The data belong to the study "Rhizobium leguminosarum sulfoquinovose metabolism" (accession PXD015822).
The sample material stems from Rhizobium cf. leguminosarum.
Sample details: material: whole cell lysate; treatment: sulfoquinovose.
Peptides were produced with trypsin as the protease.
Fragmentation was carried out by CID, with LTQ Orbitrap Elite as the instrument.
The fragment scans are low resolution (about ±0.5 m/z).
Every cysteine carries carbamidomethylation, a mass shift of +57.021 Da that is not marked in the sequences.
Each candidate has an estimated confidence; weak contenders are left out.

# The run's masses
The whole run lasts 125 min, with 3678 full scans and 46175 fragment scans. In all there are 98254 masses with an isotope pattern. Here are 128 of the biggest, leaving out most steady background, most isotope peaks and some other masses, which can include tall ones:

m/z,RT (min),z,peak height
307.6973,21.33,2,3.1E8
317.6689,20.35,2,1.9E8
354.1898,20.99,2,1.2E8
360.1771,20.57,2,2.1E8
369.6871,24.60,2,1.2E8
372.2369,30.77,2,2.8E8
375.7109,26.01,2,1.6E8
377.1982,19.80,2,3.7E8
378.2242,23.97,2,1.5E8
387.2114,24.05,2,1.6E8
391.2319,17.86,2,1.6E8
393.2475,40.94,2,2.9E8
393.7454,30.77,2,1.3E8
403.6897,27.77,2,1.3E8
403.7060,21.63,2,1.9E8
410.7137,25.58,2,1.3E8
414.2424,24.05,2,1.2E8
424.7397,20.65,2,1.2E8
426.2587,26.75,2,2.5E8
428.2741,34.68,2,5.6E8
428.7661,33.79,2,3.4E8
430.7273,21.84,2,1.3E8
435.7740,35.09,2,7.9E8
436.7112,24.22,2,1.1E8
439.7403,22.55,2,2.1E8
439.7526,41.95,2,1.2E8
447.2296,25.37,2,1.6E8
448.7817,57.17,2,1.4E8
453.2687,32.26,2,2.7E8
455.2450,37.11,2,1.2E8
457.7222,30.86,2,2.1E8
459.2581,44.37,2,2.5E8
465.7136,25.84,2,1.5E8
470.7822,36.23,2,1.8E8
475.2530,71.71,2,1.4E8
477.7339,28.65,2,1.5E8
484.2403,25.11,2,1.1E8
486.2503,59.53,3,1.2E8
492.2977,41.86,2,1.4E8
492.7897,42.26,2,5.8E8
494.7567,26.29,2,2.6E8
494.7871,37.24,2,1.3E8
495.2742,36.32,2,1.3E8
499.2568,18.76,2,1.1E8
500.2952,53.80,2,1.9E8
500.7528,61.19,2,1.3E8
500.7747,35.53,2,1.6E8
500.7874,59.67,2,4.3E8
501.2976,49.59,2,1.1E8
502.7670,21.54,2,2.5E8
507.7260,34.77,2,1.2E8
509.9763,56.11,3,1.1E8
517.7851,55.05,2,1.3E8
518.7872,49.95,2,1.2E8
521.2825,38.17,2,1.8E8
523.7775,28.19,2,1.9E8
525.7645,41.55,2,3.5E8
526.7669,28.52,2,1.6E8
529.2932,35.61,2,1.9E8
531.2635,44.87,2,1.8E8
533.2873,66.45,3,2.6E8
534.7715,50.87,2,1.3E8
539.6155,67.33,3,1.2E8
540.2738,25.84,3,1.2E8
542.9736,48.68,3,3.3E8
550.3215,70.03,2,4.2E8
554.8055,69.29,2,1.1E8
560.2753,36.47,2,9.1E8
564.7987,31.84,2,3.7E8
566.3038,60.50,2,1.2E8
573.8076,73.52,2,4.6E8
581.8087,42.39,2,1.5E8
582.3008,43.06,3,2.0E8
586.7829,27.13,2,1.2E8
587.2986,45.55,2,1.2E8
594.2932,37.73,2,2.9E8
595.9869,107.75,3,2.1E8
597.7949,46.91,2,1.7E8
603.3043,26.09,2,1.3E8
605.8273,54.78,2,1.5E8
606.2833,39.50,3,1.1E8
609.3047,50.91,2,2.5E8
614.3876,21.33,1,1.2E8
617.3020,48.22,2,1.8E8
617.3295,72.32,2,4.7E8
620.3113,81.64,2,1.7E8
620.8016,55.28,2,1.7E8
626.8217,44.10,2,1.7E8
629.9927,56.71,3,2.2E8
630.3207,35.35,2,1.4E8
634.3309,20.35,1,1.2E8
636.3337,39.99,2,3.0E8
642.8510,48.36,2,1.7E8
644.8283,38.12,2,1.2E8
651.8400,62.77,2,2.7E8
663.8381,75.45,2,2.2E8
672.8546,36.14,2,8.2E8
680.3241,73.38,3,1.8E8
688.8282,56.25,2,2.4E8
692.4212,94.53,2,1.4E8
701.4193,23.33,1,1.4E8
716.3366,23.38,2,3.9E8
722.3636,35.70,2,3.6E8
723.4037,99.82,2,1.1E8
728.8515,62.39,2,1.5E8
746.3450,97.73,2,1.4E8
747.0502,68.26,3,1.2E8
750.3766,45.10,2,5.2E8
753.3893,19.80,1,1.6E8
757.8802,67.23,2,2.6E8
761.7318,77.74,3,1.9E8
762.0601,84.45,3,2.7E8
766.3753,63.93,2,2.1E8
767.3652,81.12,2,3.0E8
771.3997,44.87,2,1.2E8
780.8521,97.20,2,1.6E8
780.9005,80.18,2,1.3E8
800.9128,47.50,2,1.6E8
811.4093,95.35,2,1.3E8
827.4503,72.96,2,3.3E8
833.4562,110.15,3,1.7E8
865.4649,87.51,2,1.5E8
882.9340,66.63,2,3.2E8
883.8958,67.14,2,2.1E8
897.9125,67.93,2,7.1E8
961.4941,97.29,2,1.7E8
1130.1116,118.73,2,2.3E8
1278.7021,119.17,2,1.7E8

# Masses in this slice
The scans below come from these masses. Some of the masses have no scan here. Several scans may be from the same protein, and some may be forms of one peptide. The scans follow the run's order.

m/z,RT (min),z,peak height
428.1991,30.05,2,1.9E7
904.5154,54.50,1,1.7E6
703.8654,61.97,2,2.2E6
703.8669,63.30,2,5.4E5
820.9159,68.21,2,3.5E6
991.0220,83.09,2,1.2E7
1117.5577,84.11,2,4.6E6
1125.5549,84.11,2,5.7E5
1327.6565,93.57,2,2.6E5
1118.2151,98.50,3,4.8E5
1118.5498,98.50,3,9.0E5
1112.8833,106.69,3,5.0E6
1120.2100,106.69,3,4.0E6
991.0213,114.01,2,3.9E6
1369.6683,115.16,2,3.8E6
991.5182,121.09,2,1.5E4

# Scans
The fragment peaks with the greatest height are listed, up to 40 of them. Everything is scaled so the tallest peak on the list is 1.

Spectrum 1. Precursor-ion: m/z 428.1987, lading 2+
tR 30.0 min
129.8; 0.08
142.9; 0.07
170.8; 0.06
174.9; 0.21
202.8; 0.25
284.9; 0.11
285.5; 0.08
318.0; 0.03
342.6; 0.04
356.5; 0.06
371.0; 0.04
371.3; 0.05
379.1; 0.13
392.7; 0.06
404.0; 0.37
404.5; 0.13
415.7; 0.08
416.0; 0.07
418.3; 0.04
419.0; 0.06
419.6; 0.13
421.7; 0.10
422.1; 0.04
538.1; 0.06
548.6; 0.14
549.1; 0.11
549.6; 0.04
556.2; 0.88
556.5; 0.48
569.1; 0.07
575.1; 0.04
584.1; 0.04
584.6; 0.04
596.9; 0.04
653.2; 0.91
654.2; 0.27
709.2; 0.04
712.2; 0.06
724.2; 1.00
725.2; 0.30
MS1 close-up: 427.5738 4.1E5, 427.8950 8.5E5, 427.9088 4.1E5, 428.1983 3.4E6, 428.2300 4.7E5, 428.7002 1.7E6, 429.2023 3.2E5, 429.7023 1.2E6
What it could be:
1) MADDYLK (0.55)
2) something unlisted (0.45)
Source protein: Uncharacterized protein (ELH90_35440, A0A7M3DJZ0, Rhizobium leguminosarum), if the peptide is right
Matched peaks:
mz,ion
538.1,y4
653.2,y5
724.2,y6
202.8,b2
318.0,b3
709.2,b6
129.8,y1-NH3
174.9,a2
654.2,y5 isotope
725.2,y6 isotope

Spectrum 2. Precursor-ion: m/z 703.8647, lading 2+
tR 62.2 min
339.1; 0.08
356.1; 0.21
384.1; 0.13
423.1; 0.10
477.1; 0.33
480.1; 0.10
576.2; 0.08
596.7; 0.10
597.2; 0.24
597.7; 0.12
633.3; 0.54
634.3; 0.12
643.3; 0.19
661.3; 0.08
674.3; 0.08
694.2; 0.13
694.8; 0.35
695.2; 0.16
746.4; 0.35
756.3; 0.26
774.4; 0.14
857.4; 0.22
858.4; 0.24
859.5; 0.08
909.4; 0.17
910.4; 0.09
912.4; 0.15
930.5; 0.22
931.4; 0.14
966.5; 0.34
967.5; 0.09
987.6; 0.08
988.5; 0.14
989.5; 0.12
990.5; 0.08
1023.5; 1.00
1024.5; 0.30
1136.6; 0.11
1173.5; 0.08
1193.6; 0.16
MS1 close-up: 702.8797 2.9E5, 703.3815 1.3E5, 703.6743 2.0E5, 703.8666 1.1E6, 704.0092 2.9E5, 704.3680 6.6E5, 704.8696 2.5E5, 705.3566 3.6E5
What it could be:
1) GGVGLGGYLGVGGESK (0.99)
Source protein: Uncharacterized protein (ELH90_35440, A0A7M3DJZ0, Rhizobium leguminosarum)
Matched peaks:
mz,ion
477.1,y5
576.2,y6
633.3,y7
746.4,y8
909.4,y9
966.5,y10
1023.5,y11
1136.6,y12
1193.6,y13
597.2,y13 2+
384.1,b5
661.3,b8
774.4,b9
930.5,b11
987.6,b12
1173.5,b14
423.1,b6-H2O
643.3,b8-H2O
756.3,b9-H2O
912.4,b11-H2O
356.1,a5
694.8,prec-H2O 2+
634.3,y7 isotope
910.4,y9 isotope
931.4,b11 isotope
967.5,y10 isotope
1024.5,y11 isotope

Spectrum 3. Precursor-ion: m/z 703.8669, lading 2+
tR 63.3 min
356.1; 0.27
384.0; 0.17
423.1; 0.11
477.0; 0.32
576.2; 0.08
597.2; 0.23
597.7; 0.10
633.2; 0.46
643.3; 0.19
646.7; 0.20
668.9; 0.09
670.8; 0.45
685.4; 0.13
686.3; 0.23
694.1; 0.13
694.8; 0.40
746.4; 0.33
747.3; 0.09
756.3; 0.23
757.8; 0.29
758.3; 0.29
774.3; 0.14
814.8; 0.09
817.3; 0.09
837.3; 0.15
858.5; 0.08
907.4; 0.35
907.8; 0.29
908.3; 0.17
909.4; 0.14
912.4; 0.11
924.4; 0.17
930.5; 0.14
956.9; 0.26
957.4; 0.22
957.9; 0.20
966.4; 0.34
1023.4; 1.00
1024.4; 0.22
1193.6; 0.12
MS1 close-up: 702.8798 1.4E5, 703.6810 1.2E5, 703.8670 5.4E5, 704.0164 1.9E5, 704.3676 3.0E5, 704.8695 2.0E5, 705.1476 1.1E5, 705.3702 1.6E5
Same precursor as scan 2. Shared peaks include scan 2's y5, y6, y7, y8, y10, y11, y13 and y13 2+.
What it could be:
1) GGVGLGGYLGVGGESK (0.99)
Source protein: Uncharacterized protein (ELH90_35440, A0A7M3DJZ0, Rhizobium leguminosarum)
Matched peaks:
mz,ion
477.0,y5
576.2,y6
633.2,y7
746.4,y8
966.4,y10
1023.4,y11
1193.6,y13
597.2,y13 2+
646.7,y14 2+
384.0,b5
774.3,b9
930.5,b11
423.1,b6-H2O
643.3,b8-H2O
756.3,b9-H2O
912.4,b11-H2O
356.1,a5
694.8,prec-H2O 2+
747.3,y8 isotope
1024.4,y11 isotope

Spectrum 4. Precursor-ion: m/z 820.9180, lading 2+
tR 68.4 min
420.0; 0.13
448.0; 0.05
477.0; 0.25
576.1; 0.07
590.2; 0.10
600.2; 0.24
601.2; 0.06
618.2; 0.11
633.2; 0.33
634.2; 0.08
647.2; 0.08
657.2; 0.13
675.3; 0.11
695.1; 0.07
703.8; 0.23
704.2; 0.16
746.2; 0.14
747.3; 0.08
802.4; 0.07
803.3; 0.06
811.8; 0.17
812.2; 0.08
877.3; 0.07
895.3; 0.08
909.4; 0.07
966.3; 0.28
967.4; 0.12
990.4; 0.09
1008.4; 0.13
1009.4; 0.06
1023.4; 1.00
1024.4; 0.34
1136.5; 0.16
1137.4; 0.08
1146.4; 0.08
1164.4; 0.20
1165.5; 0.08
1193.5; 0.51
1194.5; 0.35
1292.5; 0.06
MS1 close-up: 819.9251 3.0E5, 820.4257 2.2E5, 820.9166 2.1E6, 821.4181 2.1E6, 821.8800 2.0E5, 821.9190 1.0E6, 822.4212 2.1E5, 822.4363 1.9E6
Relative to scan 3, this peptide measures about 234.10 Da heavier. The peaks in common include that scan's y5, y6, y7, y8, y10, y11 and y13. Moved by the same mass: scan 3's b5 to 618.2 (b7 here), b9 to 1008.4 (b11 here), b11 to 1164.4 (b13 here).
What it could be:
1) AYGGVGLGGYLGVGGESK (0.99)
Source protein: Uncharacterized protein (ELH90_35440, A0A7M3DJZ0, Rhizobium leguminosarum)
Matched peaks:
mz,ion
420.0,y4
477.0,y5
576.1,y6
633.2,y7
746.2,y8
909.4,y9
966.3,y10
1023.4,y11
1136.5,y12
1193.5,y13
1292.5,y14
703.8,y16 2+
448.0,b5
618.2,b7
895.3,b10
1008.4,b11
1164.4,b13
600.2,b7-H2O
657.2,b8-H2O
877.3,b10-H2O
990.4,b11-H2O
1146.4,b13-H2O
590.2,a7
647.2,a8
675.3,b8 or y15 2+
811.8,prec-H2O 2+
634.2,y7 isotope
747.3,y8 isotope
967.4,y10 isotope
1009.4,b11 isotope
1024.4,y11 isotope
1137.4,y12 isotope
1165.5,b13 isotope
1194.5,y13 isotope

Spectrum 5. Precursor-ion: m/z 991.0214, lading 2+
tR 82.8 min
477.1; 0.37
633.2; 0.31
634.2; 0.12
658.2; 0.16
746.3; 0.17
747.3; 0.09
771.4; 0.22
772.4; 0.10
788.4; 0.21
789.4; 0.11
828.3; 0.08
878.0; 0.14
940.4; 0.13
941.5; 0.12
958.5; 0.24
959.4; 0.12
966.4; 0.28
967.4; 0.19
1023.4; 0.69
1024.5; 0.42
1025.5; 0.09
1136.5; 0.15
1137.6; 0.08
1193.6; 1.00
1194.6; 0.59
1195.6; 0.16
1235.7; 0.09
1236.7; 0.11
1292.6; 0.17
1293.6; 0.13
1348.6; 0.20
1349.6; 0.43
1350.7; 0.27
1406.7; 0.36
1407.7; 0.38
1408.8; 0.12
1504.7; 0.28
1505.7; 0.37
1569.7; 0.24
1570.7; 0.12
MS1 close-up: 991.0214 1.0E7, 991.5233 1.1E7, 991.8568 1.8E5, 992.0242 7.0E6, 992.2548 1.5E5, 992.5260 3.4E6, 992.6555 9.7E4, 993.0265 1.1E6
Relative to scan 4, the neutral mass is about 340.21 Da heavier. Shared peaks include scan 4's y5, y7, y8, y10, y11, y12, y13 and y14. Moved by the same mass: scan 4's b5 to 788.4 (b8 here), b7 to 958.5 (b10 here), b10 to 1235.7 (b13 here), b11 to 1348.6 (b14 here), b13 to 1504.7 (b16 here).
What it could be:
1) IINAYGGVGLGGYLGVGGESK (0.99)
Source protein: Uncharacterized protein (ELH90_35440, A0A7M3DJZ0, Rhizobium leguminosarum)
Matched peaks:
mz,ion
477.1,y5
633.2,y7
746.3,y8
966.4,y10
1023.4,y11
1136.5,y12
1193.6,y13
1292.6,y14
1349.6,y15
1406.7,y16
1569.7,y17
878.0,y19 2+
788.4,b8
958.5,b10
1235.7,b13
1348.6,b14
1504.7,b16
771.4,b8-NH3
828.3,b9-NH3
940.4,b10-H2O
634.2,y7 isotope
747.3,y8 isotope
772.4,b8-NH3 isotope
789.4,b8 isotope
959.4,b10 isotope
967.4,y10 isotope
1024.5,y11 isotope
1137.6,y12 isotope
1194.6,y13 isotope
1293.6,y14 isotope
1350.7,y15 isotope
1407.7,y16 isotope
1570.7,y17 isotope

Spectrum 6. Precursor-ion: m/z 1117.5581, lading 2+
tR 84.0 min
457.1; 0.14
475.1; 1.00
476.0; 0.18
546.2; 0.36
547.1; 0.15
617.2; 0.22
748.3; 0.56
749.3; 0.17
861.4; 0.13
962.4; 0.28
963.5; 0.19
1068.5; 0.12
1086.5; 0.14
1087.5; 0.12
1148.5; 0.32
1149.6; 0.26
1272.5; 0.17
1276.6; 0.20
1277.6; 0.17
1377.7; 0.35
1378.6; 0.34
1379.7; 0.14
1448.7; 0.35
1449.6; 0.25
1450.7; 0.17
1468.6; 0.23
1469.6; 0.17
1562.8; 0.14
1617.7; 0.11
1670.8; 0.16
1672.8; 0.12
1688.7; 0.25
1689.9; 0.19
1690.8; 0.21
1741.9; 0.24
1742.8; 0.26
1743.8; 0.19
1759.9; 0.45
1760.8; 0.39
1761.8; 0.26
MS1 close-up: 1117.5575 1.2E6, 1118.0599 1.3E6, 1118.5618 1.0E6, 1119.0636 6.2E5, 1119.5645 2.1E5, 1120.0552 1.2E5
What it could be:
1) ASLSGQELATQWTIMAAPGSSK (0.99)
Source protein: Uncharacterized protein (ELH90_35440, A0A7M3DJZ0, Rhizobium leguminosarum)
Matched peaks:
mz,ion
475.1,y5
546.2,y6
617.2,y7
748.3,y8
861.4,y9
962.4,y10
1148.5,y11
1276.6,y12
1377.7,y13
1448.7,y14
1690.8,y16
1086.5,b11
1272.5,b12
1617.7,b15
1688.7,b16
1759.9,b17
457.1,y5-H2O
1672.8,y16-H2O
1068.5,b11-H2O
1468.6,b14-H2O
1670.8,b16-H2O
1741.9,b17-H2O
476.0,y5 isotope
547.1,y6 isotope
749.3,y8 isotope
963.5,y10 isotope
1087.5,b11 isotope
1149.6,y11 isotope
1277.6,y12 isotope
1378.6,y13 isotope
1449.6,y14 isotope
1689.9,b16 isotope
1760.8,b17 isotope

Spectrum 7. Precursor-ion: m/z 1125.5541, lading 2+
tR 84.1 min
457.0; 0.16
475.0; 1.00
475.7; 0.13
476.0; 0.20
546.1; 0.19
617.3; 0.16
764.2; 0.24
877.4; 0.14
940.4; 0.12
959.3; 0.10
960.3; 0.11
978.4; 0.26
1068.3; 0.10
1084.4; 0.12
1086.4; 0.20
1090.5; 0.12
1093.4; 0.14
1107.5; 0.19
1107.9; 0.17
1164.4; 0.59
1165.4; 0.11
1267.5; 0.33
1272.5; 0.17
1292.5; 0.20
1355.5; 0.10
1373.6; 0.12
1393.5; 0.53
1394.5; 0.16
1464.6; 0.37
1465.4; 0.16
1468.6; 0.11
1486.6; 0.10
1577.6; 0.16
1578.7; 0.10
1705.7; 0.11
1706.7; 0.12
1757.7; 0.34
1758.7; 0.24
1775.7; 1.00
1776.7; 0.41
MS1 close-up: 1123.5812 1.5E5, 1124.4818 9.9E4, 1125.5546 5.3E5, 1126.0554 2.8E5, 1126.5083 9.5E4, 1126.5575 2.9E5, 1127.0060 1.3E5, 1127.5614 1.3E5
Against scan 6, this peptide measures about 15.99 Da heavier. Shared peaks include that scan's b11, b12, y5, y6 and y7. Moved by the same mass: scan 6's b17 to 1775.7, y8 to 764.2, y9 to 877.4, y10 to 978.4, y11 to 1164.4.
What it could be:
1) ASLSGQELATQWTIM(ox)AAPGSSK (0.99)
Source protein: Uncharacterized protein (ELH90_35440, A0A7M3DJZ0, Rhizobium leguminosarum)
Matched peaks:
mz,ion
475.0,y5
546.1,y6
617.3,y7
764.2,y8
877.4,y9
978.4,y10
1164.4,y11
1292.5,y12
1393.5,y13
1464.6,y14
1577.6,y15
1706.7,y16
1086.4,b11
1272.5,b12
1373.6,b13
1486.6,b14
1775.7,b17
960.3,y10-H2O
940.4,b10-H2O
1068.3,b11-H2O
1355.5,b13-H2O
1468.6,b14-H2O
1757.7,b17-H2O
1165.4,y11 isotope
1394.5,y13 isotope
1465.4,y14 isotope
1578.7,y15 isotope
1776.7,b17 isotope

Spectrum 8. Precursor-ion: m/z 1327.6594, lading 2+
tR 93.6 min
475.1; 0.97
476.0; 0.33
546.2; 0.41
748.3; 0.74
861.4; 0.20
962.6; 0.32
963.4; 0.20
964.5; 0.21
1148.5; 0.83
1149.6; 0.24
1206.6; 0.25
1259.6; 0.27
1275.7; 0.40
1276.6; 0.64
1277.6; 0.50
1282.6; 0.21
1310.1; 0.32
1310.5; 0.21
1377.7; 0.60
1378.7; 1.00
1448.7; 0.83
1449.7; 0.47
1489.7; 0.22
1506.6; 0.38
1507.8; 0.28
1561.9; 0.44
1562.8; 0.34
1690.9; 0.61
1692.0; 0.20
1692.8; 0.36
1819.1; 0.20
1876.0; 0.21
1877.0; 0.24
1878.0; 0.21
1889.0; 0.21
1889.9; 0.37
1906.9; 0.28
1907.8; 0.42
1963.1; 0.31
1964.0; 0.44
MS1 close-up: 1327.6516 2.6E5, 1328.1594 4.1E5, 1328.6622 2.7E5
Against scan 6, the neutral mass is about 420.20 Da heavier. Recurring here: that scan's y8, y9, y10, y11, y12, y13, y14 and y16. Moved by the same mass: scan 6's b11 to 1506.6 (b15 here), b12 to 1692.8 (b16 here).
What it could be:
1) VGTYASLSGQELATQWTIMAAPGSSK (0.99)
Source protein: Uncharacterized protein (ELH90_35440, A0A7M3DJZ0, Rhizobium leguminosarum)
Matched peaks:
mz,ion
475.1,y5
546.2,y6
748.3,y8
861.4,y9
962.6,y10
1148.5,y11
1276.6,y12
1377.7,y13
1448.7,y14
1561.9,y15
1690.9,y16
1819.1,y17
1876.0,y18
1963.1,y19
964.5,b10
1206.6,b12
1378.7,b14
1506.6,b15
1692.8,b16
1906.9,b18
1489.7,b15-NH3
1889.0,b18-H2O
1889.9,b18-NH3
1259.6,b13-H2O or y12-NH3
476.0,y5 isotope
1149.6,y11 isotope
1449.7,y14 isotope
1507.8,b15 isotope
1562.8,y15 isotope
1692.0,y16 isotope
1877.0,y18 isotope
1964.0,y19 isotope

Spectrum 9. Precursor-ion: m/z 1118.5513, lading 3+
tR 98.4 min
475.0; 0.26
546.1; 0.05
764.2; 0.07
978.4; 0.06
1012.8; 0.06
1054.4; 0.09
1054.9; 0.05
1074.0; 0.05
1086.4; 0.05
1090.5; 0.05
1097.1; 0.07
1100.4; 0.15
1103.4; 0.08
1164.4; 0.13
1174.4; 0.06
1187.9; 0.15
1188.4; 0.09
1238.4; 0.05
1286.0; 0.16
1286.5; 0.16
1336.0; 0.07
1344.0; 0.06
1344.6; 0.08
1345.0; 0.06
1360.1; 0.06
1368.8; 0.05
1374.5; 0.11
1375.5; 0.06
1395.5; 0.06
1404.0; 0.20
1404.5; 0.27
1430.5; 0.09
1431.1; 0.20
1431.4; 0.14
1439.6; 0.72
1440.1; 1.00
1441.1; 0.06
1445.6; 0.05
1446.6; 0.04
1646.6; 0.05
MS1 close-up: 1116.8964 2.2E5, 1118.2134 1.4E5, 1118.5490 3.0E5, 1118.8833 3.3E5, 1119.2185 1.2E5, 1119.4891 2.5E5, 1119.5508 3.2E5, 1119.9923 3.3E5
What it could be:
1) VPSAVDNVGTYASLSGQELATQWTIM(ox)AAPGSSK with an M+1 precursor (0.90)
Source protein: Uncharacterized protein (ELH90_35440, A0A7M3DJZ0, Rhizobium leguminosarum)
Matched peaks:
mz,ion
475.0,y5
546.1,y6
978.4,y10
1164.4,y11
1090.5,y21 2+
1286.0,y25 2+
1336.0,y26 2+
1103.4,b11
1174.4,b12
1374.5,b14
1646.6,b17
1187.9,b23 2+
1238.4,b24 2+
1368.8,b26 2+
1404.5,b27 2+
1440.1,b28 2+
1430.5,b28-H2O 2+

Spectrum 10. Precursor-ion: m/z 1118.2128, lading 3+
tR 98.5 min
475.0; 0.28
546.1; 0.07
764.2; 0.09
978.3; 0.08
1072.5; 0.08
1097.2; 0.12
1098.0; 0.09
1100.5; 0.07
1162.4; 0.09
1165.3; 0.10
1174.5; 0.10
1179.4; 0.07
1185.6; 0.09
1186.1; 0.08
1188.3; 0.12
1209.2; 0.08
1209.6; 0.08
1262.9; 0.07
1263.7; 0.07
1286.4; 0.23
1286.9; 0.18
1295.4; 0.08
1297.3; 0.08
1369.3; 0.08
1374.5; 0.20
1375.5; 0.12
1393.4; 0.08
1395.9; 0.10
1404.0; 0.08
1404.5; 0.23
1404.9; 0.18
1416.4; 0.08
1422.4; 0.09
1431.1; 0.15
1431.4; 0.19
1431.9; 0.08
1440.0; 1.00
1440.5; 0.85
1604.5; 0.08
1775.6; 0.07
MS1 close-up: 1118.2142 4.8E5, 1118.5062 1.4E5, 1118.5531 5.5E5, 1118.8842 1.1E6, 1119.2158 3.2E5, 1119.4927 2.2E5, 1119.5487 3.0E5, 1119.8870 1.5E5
Against scan 7, the neutral mass is about 1102.52 Da heavier. Shared peaks include scan 7's y5, y6, y8, y10 and y13.
What it could be:
1) VPSAVDNVGTYASLSGQELATQWTIM(ox)AAPGSSK (0.90)
Source protein: Uncharacterized protein (ELH90_35440, A0A7M3DJZ0, Rhizobium leguminosarum)
Matched peaks:
mz,ion
475.0,y5
546.1,y6
764.2,y8
978.3,y10
1393.4,y13
1174.5,b12
1374.5,b14
1775.6,b18
1188.3,b23 2+
1295.4,b25 2+
1404.5,b27 2+
1440.0,b28 2+
1286.4,y25 2+ or b25-H2O 2+
1431.1,b28-H2O 2+ or b28-NH3 2+
1375.5,b14 isotope

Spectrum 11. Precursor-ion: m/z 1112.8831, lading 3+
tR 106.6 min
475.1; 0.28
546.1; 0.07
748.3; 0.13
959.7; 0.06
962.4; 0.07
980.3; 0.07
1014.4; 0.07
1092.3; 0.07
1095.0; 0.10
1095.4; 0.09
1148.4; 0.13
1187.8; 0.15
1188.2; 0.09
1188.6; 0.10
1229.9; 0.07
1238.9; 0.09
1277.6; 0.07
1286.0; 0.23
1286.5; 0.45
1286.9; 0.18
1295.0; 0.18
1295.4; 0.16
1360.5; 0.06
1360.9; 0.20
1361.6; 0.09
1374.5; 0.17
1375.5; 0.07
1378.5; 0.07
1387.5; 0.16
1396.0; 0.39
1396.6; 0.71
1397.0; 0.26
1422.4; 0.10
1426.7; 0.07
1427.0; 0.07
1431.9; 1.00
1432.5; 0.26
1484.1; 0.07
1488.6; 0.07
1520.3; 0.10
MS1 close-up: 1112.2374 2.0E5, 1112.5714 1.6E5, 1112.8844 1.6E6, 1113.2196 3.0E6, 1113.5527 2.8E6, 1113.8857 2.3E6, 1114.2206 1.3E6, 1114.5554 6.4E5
Compared with scan 10, the neutral mass is about 15.99 Da lighter. Recurring here: that scan's b14, b25 2+, y5 and y6. Moved by the same mass, divided by the ion's charge: scan 10's b27 2+ to 1396.6, b28 2+ to 1431.9, y8 to 748.3, y10 to 962.4.
What it could be:
1) VPSAVDNVGTYASLSGQELATQWTIMAAPGSSK (0.60)
2) something unlisted (0.40)
Source protein: Uncharacterized protein (ELH90_35440, A0A7M3DJZ0, Rhizobium leguminosarum), if the peptide is right
Matched peaks:
mz,ion
475.1,y5
546.1,y6
748.3,y8
962.4,y10
1148.4,y11
1374.5,b14
980.3,b20 2+
1095.0,b22 2+
1187.8,b23 2+
1238.9,b24 2+
1295.0,b25 2+
1360.9,b26 2+
1396.6,b27 2+
1431.9,b28 2+
1286.5,b25-H2O 2+
1422.4,b28-H2O 2+
1375.5,b14 isotope

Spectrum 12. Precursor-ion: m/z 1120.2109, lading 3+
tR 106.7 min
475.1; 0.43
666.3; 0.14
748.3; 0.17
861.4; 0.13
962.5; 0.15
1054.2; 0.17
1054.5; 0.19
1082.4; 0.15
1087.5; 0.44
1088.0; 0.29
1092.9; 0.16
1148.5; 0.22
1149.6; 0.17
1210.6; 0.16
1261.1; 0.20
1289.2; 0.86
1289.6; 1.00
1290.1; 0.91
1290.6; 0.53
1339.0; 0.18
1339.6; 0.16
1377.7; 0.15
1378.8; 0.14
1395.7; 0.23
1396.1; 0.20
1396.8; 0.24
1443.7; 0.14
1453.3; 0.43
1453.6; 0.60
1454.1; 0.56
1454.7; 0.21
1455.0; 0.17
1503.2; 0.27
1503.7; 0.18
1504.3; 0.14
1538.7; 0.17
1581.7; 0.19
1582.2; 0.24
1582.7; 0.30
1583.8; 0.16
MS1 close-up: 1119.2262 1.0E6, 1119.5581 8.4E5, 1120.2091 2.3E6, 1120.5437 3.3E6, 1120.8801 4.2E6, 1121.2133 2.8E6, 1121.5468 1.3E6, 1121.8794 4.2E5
What it could be:
1) VPSAVDNVGTYASLSGQELATQWTIMAAPGSSK plus a sodium ion in place of a proton (+21.982 Da), site not determined (0.40)
2) something unlisted (0.60)
Source protein: Uncharacterized protein (ELH90_35440, A0A7M3DJZ0, Rhizobium leguminosarum), if the peptide is right
Matched peaks:
mz,ion
475.1,y5
748.3,y8
861.4,y9
962.5,y10
1148.5,y11
1377.7,y13
1092.9,y21 2+
1289.6,y25 2+
1339.0,y26 2+
1395.7,y27 2+
1453.6,y28 2+
1503.2,y29 2+
1538.7,y30 2+
1582.2,y31 2+
666.3,b7-NH3
1443.7,b15-H2O
1149.6,y11 isotope
1378.8,y13 isotope

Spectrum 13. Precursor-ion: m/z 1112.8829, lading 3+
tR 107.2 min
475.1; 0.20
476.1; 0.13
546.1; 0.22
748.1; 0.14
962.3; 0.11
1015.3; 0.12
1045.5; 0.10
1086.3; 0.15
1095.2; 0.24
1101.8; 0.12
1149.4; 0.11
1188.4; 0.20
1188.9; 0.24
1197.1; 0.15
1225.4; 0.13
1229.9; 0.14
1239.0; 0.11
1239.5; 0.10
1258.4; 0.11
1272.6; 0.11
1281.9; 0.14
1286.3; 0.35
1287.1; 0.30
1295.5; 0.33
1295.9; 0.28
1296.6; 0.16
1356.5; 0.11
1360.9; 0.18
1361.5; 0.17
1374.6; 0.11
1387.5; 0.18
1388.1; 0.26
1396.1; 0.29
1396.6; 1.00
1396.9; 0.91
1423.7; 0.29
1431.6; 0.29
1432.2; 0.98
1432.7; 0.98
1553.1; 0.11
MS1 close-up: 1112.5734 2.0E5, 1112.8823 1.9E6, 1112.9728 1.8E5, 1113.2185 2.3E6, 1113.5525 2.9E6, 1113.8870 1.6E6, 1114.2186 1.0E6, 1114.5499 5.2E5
Compared with scan 10, this peptide measures about 15.99 Da lighter. Recurring here: scan 10's b14, b23 2+, b25 2+, y5 and y6. Shifted by that mass, divided by the ion's charge: that scan's b27 2+ to 1396.6, b28 2+ to 1432.2, y8 to 748.1, y10 to 962.3.
What it could be:
1) VPSAVDNVGTYASLSGQELATQWTIMAAPGSSK (0.60)
2) something unlisted (0.40)
Source protein: Uncharacterized protein (ELH90_35440, A0A7M3DJZ0, Rhizobium leguminosarum), if the peptide is right
Matched peaks:
mz,ion
475.1,y5
546.1,y6
748.1,y8
962.3,y10
1374.6,b14
1095.2,b22 2+
1188.4,b23 2+
1239.0,b24 2+
1295.5,b25 2+
1360.9,b26 2+
1396.6,b27 2+
1432.2,b28 2+
1356.5,b14-H2O
1286.3,b25-H2O 2+

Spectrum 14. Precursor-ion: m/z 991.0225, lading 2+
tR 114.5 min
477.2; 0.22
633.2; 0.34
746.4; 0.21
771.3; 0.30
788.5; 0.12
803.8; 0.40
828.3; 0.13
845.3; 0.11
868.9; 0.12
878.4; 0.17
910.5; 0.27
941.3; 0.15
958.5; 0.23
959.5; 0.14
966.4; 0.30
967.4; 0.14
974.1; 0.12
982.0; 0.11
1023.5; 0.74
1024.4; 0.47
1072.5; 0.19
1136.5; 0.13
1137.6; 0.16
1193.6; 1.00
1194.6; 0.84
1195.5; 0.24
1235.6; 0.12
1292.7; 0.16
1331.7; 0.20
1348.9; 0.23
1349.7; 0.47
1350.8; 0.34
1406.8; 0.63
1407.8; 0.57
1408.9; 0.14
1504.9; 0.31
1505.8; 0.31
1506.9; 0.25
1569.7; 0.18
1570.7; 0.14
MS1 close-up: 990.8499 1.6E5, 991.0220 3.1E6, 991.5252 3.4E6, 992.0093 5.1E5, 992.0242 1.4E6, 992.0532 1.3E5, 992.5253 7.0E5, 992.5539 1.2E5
Same precursor as scan 5, but 32 min later. Recurring here: scan 5's y11, y12, y13, y14, y15, y16, y17 and y19 2+.
What it could be:
1) IINAYGGVGLGGYLGVGGESK (0.99)
Source protein: Uncharacterized protein (ELH90_35440, A0A7M3DJZ0, Rhizobium leguminosarum)
Matched peaks:
mz,ion
477.2,y5
633.2,y7
746.4,y8
966.4,y10
1023.5,y11
1136.5,y12
1193.6,y13
1292.7,y14
1349.7,y15
1406.8,y16
1569.7,y17
878.4,y19 2+
788.5,b8
845.3,b9
958.5,b10
1072.5,b12
1235.6,b13
1504.9,b16
868.9,y19-H2O 2+
771.3,b8-NH3
828.3,b9-NH3
1331.7,b14-NH3 or y15-H2O
982.0,prec-H2O 2+
959.5,b10 isotope
967.4,y10 isotope
1024.4,y11 isotope
1194.6,y13 isotope
1350.8,y15 isotope
1407.8,y16 isotope
1505.8,b16 isotope
1570.7,y17 isotope

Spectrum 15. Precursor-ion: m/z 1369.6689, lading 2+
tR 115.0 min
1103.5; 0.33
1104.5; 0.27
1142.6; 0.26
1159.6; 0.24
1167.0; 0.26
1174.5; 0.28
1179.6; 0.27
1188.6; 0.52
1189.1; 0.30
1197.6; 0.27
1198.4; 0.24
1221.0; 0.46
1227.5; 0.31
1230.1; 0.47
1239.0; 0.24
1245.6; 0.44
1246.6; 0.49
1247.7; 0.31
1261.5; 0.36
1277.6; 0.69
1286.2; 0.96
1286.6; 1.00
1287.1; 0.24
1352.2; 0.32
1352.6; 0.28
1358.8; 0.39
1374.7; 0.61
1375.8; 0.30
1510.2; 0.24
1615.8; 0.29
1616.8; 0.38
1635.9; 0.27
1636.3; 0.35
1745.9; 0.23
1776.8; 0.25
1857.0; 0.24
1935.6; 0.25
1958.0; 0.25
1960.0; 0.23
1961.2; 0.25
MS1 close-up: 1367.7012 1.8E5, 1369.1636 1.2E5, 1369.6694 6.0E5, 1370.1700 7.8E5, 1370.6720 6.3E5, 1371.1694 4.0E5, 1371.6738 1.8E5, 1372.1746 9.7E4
What it could be:
1) VPSAVDNVGTYASLSGQELATQWTIM (0.70)
2) something unlisted (0.30)
Source protein: Uncharacterized protein (ELH90_35440, A0A7M3DJZ0, Rhizobium leguminosarum), if the peptide is right
Matched peaks:
mz,ion
1277.6,y11
1635.9,y15
1103.5,b11
1174.5,b12
1261.5,b13
1374.7,b14
1960.0,b20
1104.5,b11 isotope
1375.8,b14 isotope

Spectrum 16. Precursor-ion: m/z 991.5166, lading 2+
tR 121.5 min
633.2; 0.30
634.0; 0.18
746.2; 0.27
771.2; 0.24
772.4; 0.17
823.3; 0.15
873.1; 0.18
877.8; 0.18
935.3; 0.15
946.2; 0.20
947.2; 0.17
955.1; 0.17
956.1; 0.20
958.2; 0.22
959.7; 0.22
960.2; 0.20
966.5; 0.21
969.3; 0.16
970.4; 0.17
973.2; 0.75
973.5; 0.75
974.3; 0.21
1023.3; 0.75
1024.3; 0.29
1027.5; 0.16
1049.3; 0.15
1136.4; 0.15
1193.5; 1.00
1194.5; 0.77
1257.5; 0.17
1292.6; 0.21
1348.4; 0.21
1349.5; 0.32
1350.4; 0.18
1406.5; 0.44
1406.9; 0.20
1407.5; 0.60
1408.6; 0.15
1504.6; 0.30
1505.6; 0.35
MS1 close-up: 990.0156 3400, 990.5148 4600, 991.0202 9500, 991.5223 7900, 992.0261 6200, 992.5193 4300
What it could be:
1) IIN(deam)AYGGVGLGGYLGVGGESK (0.50)
2) IINAYGGVGLGGYLGVGGESK with an M+1 precursor (0.10)
3) something unlisted (0.40)
The extra dalton could be deamidation or an isotope peak.
Source protein: Uncharacterized protein (ELH90_35440, A0A7M3DJZ0, Rhizobium leguminosarum), if the peptide is right
Matched peaks under the best match:
mz,ion
746.2,y8
966.5,y10
1023.3,y11
1136.4,y12
1193.5,y13
1292.6,y14
1349.5,y15
1406.5,y16
1505.6,b16
771.2,b8-H2O
633.2,y7 or b6
1024.3,y11 isotope
1194.5,y13 isotope
1350.4,y15 isotope

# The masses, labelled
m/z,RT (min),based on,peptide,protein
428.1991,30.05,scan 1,MADDYLK (uncertain),"Uncharacterized protein (A0A7M3DJZ0), if the peptide is right"
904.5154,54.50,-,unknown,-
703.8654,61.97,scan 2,GGVGLGGYLGVGGESK,Uncharacterized protein (A0A7M3DJZ0)
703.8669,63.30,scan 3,GGVGLGGYLGVGGESK,Uncharacterized protein (A0A7M3DJZ0)
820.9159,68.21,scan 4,AYGGVGLGGYLGVGGESK,Uncharacterized protein (A0A7M3DJZ0)
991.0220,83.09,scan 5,IINAYGGVGLGGYLGVGGESK,Uncharacterized protein (A0A7M3DJZ0)
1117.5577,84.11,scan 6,ASLSGQELATQWTIMAAPGSSK,Uncharacterized protein (A0A7M3DJZ0)
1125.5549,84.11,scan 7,ASLSGQELATQWTIM(ox)AAPGSSK,Uncharacterized protein (A0A7M3DJZ0)
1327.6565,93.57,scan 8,VGTYASLSGQELATQWTIMAAPGSSK,Uncharacterized protein (A0A7M3DJZ0)
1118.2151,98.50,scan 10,VPSAVDNVGTYASLSGQELATQWTIM(ox)AAPGSSK,Uncharacterized protein (A0A7M3DJZ0)
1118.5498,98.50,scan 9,VPSAVDNVGTYASLSGQELATQWTIM(ox)AAPGSSK with an M+1 precursor,Uncharacterized protein (A0A7M3DJZ0)
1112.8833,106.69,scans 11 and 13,VPSAVDNVGTYASLSGQELATQWTIMAAPGSSK (uncertain),"Uncharacterized protein (A0A7M3DJZ0), if the peptide is right"
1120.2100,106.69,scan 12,"VPSAVDNVGTYASLSGQELATQWTIMAAPGSSK, carrying a sodium ion in place of a proton (+21.982 Da) at an undetermined site (only a guess)","Uncharacterized protein (A0A7M3DJZ0), if the peptide is right"
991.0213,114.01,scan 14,IINAYGGVGLGGYLGVGGESK,Uncharacterized protein (A0A7M3DJZ0)
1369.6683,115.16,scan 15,VPSAVDNVGTYASLSGQELATQWTIM (uncertain),"Uncharacterized protein (A0A7M3DJZ0), if the peptide is right"
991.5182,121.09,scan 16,IIN(deam)AYGGVGLGGYLGVGGESK (only a guess),"Uncharacterized protein (A0A7M3DJZ0), if the peptide is right"

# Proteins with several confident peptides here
- Scans 2, 3, 4, 5, 6, 7, 8, 9, 10 and 14: 6 peptides of Uncharacterized protein (ELH90_35440, A0A7M3DJZ0, Rhizobium leguminosarum). These scans cover residues 14-67 of its 190 residues. Scans 1, 11, 12, 13, 15 and 16 may belong here too.